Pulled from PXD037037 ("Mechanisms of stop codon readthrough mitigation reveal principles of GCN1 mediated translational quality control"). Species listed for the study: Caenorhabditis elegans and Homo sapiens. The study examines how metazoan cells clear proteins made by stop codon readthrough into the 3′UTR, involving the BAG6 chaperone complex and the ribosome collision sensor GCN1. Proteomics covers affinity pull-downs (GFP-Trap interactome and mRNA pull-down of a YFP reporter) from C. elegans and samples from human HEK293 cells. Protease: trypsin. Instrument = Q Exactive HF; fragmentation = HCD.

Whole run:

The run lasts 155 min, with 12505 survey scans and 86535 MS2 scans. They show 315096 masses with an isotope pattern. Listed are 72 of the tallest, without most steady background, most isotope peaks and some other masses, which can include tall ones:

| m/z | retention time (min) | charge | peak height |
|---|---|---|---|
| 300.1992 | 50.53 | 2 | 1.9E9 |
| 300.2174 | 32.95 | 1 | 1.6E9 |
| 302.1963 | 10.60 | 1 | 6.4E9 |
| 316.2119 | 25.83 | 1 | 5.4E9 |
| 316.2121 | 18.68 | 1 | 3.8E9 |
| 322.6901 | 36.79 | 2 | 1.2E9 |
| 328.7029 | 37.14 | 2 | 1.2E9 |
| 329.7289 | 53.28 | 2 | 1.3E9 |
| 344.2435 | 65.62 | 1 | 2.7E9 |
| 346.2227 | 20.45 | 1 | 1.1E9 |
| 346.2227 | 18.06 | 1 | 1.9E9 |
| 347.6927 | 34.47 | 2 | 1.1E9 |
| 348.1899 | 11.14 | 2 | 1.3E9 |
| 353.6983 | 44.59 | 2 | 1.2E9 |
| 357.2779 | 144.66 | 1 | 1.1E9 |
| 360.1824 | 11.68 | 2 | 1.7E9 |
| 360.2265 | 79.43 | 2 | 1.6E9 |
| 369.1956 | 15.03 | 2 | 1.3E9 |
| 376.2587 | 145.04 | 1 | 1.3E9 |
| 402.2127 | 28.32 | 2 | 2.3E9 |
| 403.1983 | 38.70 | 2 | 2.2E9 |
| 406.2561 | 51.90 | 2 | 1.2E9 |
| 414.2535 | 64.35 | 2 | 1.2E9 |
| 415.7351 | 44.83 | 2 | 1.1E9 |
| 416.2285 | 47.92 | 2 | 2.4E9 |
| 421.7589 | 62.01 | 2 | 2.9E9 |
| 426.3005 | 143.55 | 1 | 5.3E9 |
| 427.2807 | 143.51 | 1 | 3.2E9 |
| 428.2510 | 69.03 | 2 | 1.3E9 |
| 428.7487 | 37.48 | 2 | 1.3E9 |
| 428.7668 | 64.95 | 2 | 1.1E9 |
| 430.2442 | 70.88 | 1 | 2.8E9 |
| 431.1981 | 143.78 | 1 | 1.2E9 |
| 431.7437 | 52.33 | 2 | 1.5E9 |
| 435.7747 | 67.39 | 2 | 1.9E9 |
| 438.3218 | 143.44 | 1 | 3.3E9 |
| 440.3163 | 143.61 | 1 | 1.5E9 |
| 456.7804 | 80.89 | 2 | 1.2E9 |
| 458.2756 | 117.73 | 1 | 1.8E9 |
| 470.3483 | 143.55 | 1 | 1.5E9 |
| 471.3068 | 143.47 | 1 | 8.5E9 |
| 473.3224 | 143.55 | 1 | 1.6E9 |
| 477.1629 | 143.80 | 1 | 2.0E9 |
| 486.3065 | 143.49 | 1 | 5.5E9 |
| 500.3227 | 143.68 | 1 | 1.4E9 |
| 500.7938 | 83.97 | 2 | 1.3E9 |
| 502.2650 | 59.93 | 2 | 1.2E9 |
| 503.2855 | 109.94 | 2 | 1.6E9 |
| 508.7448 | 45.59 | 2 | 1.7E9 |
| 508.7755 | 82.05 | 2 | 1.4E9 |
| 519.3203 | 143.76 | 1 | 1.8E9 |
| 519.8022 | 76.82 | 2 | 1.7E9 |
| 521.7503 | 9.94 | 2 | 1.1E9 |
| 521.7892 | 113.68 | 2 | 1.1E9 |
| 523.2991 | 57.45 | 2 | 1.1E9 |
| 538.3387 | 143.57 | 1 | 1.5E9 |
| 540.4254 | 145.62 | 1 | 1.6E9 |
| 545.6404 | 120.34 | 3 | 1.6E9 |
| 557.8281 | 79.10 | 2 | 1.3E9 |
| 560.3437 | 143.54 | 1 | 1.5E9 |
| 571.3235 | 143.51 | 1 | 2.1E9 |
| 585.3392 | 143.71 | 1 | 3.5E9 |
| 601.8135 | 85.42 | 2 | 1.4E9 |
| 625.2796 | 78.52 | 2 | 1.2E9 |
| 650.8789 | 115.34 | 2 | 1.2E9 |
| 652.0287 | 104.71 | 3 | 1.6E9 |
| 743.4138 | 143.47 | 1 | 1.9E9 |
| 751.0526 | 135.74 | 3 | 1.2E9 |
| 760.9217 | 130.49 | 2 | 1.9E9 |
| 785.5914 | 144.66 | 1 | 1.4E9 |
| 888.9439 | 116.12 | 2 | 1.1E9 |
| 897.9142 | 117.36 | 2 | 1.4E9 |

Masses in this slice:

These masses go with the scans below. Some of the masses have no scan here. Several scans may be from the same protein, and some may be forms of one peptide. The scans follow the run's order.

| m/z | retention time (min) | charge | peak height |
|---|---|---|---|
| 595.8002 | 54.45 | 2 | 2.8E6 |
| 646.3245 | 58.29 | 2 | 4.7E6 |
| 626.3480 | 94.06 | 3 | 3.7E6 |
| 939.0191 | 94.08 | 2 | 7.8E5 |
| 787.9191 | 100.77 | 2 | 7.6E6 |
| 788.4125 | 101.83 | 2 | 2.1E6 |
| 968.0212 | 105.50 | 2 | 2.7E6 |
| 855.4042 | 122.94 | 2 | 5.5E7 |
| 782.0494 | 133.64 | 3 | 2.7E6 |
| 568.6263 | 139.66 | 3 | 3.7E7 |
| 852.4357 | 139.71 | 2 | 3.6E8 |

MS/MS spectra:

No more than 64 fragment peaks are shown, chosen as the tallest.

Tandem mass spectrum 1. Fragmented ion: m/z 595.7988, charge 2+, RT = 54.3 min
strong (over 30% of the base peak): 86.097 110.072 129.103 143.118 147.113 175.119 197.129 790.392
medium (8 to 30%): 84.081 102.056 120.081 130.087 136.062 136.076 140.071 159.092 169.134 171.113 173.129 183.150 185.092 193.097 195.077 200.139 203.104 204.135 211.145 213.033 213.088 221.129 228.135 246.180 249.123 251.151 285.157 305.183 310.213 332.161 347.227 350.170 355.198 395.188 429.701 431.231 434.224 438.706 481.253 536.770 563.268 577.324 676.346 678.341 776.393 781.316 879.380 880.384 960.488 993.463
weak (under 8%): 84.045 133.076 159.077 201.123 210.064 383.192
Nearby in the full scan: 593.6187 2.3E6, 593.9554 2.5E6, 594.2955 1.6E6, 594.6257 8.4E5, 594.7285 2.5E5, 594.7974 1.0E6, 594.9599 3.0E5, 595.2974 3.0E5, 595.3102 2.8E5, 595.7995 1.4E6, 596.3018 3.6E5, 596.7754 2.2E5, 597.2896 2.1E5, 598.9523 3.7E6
Suggested sequence: ETGINLEETGK
Est. probability: 99%
Alternative assignments: none found
Marked peaks: imm(E-18) (84.045) | imm(K-17) (84.081) | imm(L/I) (86.097) | a1 (102.056) | y1-18 (129.103) | y1-17 (130.087) | y1 (147.113) | a2 (203.104) | y2 (204.135) | b2-18 (213.088) | int GIN (285.157) | y3 (305.183) | b4-18 (383.192) | y4 (434.224) | y5 (563.268) | y6 (676.346) | y7 (790.392) | y9 (960.488)

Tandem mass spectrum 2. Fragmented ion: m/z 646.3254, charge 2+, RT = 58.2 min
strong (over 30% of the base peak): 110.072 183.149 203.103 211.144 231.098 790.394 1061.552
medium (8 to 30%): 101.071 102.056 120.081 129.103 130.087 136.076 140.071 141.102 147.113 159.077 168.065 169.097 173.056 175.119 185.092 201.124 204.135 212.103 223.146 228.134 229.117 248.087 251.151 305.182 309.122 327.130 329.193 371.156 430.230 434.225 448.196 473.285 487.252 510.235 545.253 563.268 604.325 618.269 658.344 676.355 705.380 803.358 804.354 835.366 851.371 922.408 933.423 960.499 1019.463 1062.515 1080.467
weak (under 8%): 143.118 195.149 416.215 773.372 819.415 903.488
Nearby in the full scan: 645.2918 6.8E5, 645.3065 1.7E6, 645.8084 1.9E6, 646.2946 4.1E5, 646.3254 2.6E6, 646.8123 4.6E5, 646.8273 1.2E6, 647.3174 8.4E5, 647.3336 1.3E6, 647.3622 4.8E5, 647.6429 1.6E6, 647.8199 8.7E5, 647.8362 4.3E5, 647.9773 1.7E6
Against scan 1, this peptide measures about 101.05 Da heavier. Shared peaks include that scan's y1, y2, y3, y4, y5, y6, y7 and y9.
Suggested sequence: TETGINLEETGK
Est. probability: 99%
Alternative assignments: none found
Marked peaks: imm(E) (102.056) | y1-18 (129.103) | y1-17 (130.087) | y1 (147.113) | a2 (203.103) | y2 (204.135) | b2 (231.098) | y3 (305.182) | b4-18 (371.156) | y4-18 (416.215) | y4 (434.225) | y5-18 (545.253) | y5 (563.268) | y6-18 (658.344) | y6 (676.355) | y7-17 (773.372) | y7 (790.394) | y9 (960.499) | y10 (1061.552)

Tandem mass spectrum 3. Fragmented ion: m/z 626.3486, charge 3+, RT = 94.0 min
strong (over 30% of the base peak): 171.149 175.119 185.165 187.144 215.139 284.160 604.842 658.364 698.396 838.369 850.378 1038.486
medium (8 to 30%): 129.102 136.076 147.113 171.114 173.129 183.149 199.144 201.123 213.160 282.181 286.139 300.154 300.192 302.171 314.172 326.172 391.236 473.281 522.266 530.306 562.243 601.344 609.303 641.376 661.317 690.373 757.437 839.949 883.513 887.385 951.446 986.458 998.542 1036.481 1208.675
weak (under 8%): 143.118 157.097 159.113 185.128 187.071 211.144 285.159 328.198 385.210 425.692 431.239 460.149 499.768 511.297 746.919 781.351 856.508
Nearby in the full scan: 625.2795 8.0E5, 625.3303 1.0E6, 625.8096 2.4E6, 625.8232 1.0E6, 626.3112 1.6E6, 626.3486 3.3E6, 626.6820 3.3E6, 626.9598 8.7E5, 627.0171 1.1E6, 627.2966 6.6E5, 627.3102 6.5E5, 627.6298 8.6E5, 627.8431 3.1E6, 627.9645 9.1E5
Suggested sequence: VVDALGNPIDGKGPIANAR
Est. probability: 99%
Alternative assignments: none found
Marked peaks: a2 (171.149) | y1 (175.119) | b2 (199.144) | int PIA (282.181) | int VDA (286.139) | int DAL (300.154) | b3 (314.172) | int PID (326.172) | b4 (385.210) | y4 (431.239) | y10^2+ (499.768) | y12^2+ (604.842) | y6 (641.376) | y14^2+ (690.373) | y7 (698.396) | y15^2+ (746.919) | y17^2+ (839.949) | y9 (883.513) | y10 (998.542) | y12 (1208.675)

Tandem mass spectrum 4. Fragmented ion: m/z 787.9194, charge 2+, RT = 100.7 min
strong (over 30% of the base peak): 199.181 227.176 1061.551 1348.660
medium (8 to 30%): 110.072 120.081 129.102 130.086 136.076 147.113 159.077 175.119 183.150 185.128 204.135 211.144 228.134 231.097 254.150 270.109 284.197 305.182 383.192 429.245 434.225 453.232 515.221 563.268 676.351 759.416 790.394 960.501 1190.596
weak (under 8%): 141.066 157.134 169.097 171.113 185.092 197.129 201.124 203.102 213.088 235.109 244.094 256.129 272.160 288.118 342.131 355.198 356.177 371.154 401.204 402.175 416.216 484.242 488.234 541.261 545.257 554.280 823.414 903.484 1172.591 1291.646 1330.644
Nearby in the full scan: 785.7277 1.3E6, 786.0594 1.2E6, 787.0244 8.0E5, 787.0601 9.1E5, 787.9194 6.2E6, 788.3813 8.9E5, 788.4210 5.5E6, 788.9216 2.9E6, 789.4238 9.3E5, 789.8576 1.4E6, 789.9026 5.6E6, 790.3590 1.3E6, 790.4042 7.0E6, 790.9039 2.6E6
Relative to scan 2, the neutral mass is about 283.19 Da heavier. Shared peaks include scan 2's y2, y3, y4, y5, y6, y7, y9 and y10.
Suggested sequence: ILGTETGINLEETGK
Est. probability: 99%
Alternative assignments: none found
Marked peaks: y1-18 (129.102) | y1-17 (130.086) | int GT-18 (141.066) | y1 (147.113) | int GT (159.077) | int LG (171.113) | a2 (199.181) | int TE-28 (203.102) | y2 (204.135) | int TE-18 (213.088) | b2 (227.176) | int IN (228.134) | int TE (231.097) | int LGT-18 (254.150) | int GTE-18 (270.109) | int LGT (272.160) | b3 (284.197) | int GTE (288.118) | y3 (305.182) | int LGTE (401.204) | y4-18 (416.216) | y4 (434.225) | y5-18 (545.257) | y5 (563.268) | y6 (676.351) | y7 (790.394) | y8 (903.484) | y9 (960.501) | y10 (1061.551) | y11-18 (1172.591) | y11 (1190.596) | y12 (1291.646) | y13-18 (1330.644) | y13 (1348.660)

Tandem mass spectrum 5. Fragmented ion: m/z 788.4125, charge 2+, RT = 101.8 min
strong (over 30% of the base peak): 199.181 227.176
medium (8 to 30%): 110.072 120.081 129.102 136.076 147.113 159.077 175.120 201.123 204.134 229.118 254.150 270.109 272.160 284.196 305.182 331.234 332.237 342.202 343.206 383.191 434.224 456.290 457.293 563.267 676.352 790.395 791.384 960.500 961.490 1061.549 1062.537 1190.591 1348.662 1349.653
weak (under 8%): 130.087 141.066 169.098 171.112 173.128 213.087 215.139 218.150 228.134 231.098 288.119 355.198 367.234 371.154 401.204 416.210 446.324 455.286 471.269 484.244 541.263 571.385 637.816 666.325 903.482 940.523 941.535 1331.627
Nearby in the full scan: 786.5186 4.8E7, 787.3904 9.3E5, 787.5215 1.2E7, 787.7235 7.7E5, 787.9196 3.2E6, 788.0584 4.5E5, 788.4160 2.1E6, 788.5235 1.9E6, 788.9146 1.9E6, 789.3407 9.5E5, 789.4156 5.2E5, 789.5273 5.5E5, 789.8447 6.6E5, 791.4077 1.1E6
Suggested sequence: ILGTETGINLEETGK isolated at M+1
Est. probability: 65%
Alternative assignments: ILGTETGIN(+0.98)LEETGK, probability 5%
The 1 Da shift has two readings: isotope or deamidation.
Marked peaks under the best match: y1-18 (129.102) | y1-17 (130.087) | int GT-18 (141.066) | y1 (147.113) | int GT (159.077) | int LG (171.112) | a2 (199.181) | y2 (204.134) | int TE-18 (213.087) | b2 (227.176) | int IN (228.134) | int TE (231.098) | int LGT-18 (254.150) | int GTE-18 (270.109) | int LGT (272.160) | b3 (284.196) | int GTE (288.119) | y3 (305.182) | b4-18 (367.234) | int LGTE (401.204) | y4-18 (416.210) | y4 (434.224) | y5 (563.267) | y12-17^2+ (637.816) | y13-17^2+ (666.325) | y6 (676.352) | y7 (790.395) | y8 (903.482) | y9 (960.500) | y10 (1061.549) | y11 (1190.591) | y13-17 (1331.627) | y13 (1348.662)

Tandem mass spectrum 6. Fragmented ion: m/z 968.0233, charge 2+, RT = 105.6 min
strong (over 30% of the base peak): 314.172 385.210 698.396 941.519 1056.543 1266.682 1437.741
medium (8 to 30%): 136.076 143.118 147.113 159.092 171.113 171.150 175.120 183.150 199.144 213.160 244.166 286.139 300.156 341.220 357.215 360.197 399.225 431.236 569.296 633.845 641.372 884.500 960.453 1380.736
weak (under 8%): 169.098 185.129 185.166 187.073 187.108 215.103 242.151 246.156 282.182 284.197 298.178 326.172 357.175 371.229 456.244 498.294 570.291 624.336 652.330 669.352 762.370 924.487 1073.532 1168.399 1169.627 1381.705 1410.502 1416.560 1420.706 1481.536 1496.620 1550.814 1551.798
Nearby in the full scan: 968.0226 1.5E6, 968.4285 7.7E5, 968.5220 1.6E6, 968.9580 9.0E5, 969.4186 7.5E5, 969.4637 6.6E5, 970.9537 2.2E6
Against scan 3, this peptide measures about 58.01 Da heavier. The peaks in common include that scan's b2, b3, b4, y1, y4, y6 and y7. Moved by the same mass, divided by the ion's charge: that scan's y9 to 941.519, y10 to 1056.543, y12 to 1266.682, y12^2+ to 633.845.
Suggested sequence: VVDALGNPIDGK(+58.01)GPIANAR
Est. probability: 75%
Alternative assignments: none found
Marked peaks: int LG-28 (143.118) | int LG (171.113) | a2 (171.150) | y1 (175.120) | int AL (185.129) | int DA (187.073) | int VD-28 (187.108) | b2 (199.144) | int VD (215.103) | int ALG (242.151) | y2 (246.156) | int PIA (282.182) | int VDA (286.139) | int DAL (300.156) | b3 (314.172) | int PID (326.172) | int DALG (357.175) | a4 (357.215) | y3 (360.197) | b4 (385.210) | int VDAL (399.225) | y4 (431.236) | b5 (498.294) | int PIDGK(+58.01) (569.296) | y12^2+ (633.845) | y6 (641.372) | b7-17 (652.330) | b7 (669.352) | y7 (698.396) | y8 (884.500) | y9-17 (924.487) | y9 (941.519) | y10 (1056.543) | y11 (1169.627) | y12 (1266.682) | y13 (1380.736) | y14-17 (1420.706) | y14 (1437.741) | y15 (1550.814)

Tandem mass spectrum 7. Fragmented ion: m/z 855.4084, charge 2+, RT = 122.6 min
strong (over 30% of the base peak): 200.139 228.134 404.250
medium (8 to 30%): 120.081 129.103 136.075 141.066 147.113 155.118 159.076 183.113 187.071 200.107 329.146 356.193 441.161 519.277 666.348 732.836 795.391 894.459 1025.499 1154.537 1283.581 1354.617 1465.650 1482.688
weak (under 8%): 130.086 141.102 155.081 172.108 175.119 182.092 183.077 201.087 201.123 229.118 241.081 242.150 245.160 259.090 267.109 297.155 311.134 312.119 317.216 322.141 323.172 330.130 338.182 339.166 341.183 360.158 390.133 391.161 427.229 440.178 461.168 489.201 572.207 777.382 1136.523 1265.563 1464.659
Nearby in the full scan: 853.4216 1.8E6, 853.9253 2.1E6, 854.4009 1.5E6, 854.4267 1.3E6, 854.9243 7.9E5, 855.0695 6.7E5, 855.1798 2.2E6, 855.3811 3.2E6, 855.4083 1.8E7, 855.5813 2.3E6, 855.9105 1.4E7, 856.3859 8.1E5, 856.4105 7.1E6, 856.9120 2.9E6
Suggested sequence: NIQAEEMVEFDSGIK
Est. probability: 99%
Alternative assignments: none found
Marked peaks: imm(F) (120.081) | y1-18 (129.103) | y1-17 (130.086) | y1 (147.113) | int AE-18 (183.077) | a2 (200.139) | int AE (201.087) | int VE-28 (201.123) | b2 (228.134) | int VE (229.118) | int EE-18 (241.081) | int IQ (242.150) | int EE (259.090) | int QAE-18 (311.134) | int AEE-18 (312.119) | y3 (317.216) | int QAE (329.146) | int AEE (330.130) | b3-18 (338.182) | b3-17 (339.166) | b3 (356.193) | int EMV (360.158) | int EEM (390.133) | y4 (404.250) | b4 (427.229) | int AEEM (461.168) | int EEMV (489.201) | y5 (519.277) | y6 (666.348) | y13-18^2+ (732.836) | y7-18 (777.382) | y7 (795.391) | y8 (894.459) | y9 (1025.499) | y10-18 (1136.523) | y10 (1154.537) | y11-18 (1265.563) | y11 (1283.581) | y12 (1354.617) | y13-18 (1464.659) | y13-17 (1465.650) | y13 (1482.688)

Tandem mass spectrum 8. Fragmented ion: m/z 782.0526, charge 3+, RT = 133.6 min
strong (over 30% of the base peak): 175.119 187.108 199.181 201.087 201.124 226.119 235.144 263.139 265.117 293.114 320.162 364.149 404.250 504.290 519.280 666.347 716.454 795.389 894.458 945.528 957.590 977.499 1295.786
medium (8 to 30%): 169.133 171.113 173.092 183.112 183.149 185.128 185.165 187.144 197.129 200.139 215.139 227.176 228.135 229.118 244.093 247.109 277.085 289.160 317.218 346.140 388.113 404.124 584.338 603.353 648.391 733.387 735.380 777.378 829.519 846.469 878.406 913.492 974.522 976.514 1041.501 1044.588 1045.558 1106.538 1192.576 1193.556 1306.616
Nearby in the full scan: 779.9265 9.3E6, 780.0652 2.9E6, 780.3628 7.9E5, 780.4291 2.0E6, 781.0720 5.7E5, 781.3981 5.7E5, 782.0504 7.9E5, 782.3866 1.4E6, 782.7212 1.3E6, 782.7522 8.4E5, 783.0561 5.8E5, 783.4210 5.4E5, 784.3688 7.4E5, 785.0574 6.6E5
Relative to scan 7, the neutral mass is about 634.33 Da heavier. Recurring here: scan 7's y3, y4, y5, y6, y7 and y8.
Suggested sequence: VYGLK(+58.01)NIQAEEM(+15.99)VEFDSGIK
Est. probability: 70%
Alternative assignments: none found
Marked peaks: a2 (235.144) | b2 (263.139) | y3 (317.218) | b3 (320.162) | y4 (404.250) | y5 (519.280) | y6 (666.347) | b6 (733.387) | y7-18 (777.378) | y7 (795.389) | b7 (846.469) | y8 (894.458) | b8 (974.522) | y9-64 (977.499) | y9 (1041.501) | b9 (1045.558) | y10-64 (1106.538) | y12-64 (1306.616)

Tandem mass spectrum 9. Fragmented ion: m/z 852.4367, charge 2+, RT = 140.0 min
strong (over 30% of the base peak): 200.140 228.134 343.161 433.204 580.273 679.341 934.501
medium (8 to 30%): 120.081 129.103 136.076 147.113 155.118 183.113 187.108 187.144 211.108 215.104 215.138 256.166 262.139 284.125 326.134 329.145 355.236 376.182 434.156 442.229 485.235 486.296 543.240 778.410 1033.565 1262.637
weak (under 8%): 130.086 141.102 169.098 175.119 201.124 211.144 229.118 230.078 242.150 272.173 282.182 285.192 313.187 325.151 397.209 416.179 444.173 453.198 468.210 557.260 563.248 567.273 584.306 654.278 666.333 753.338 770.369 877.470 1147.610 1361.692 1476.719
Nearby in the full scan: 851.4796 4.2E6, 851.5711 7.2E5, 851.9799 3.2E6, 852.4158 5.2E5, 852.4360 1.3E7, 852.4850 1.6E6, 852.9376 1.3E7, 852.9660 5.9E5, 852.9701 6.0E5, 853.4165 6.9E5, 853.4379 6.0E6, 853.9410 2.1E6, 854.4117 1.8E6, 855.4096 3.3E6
Suggested sequence: NLDVDNVGVVVFGNDK
Est. probability: 99%
Alternative assignments: none found
Marked peaks: imm(F) (120.081) | y1-18 (129.103) | y1-17 (130.086) | y1 (147.113) | int DV-28 (187.108) | a2 (200.140) | int LD-28 (201.124) | b2-17 (211.108) | int DV (215.104) | b2 (228.134) | int LD (229.118) | int DN (230.078) | int VGV (256.166) | y2 (262.139) | b3-18 (325.151) | b3-17 (326.134) | int VDN (329.145) | b3 (343.161) | int VGVV (355.236) | y3 (376.182) | y4-17 (416.179) | y4 (433.204) | b4 (442.229) | int DVDN (444.173) | b5 (557.260) | y5-17 (563.248) | y5 (580.273) | b6-17 (654.278) | y6 (679.341) | b7-17 (753.338) | b7 (770.369) | y7 (778.410) | y8 (877.470) | y9 (934.501) | y10 (1033.565) | y11 (1147.610) | y12 (1262.637)

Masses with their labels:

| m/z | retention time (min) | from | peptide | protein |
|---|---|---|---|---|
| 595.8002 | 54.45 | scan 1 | ETGINLEETGK | atp-1 |
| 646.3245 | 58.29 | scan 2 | TETGINLEETGK | atp-1 |
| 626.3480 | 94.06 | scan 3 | VVDALGNPIDGKGPIANAR | atp-1 |
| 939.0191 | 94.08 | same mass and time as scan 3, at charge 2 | VVDALGNPIDGKGPIANAR | atp-1 |
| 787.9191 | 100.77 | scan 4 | ILGTETGINLEETGK | atp-1 |
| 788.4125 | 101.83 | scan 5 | ILGTETGINLEETGK isolated at M+1 (uncertain) | atp-1, if the peptide is right |
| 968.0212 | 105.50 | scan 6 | VVDALGNPIDGK(+58.01)GPIANAR (uncertain) | atp-1, if the peptide is right |
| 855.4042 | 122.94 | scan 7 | NIQAEEMVEFDSGIK | atp-1 |
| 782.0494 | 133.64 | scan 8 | VYGLK(+58.01)NIQAEEM(+15.99)VEFDSGIK (uncertain) | atp-1, if the peptide is right |
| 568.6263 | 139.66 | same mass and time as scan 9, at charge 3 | NLDVDNVGVVVFGNDK | atp-1 |
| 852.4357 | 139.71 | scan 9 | NLDVDNVGVVVFGNDK | atp-1 |

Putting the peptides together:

- Scans 1, 2, 3, 4, 7 and 9: 6 peptides of ATP synthase subunit alpha, mitochondrial (atp-1, Q9XXK1). These scans cover residues 44-58, 74-88, 93-108 and 135-153 of its 538 residues. Scans 5, 6 and 8 may belong here too.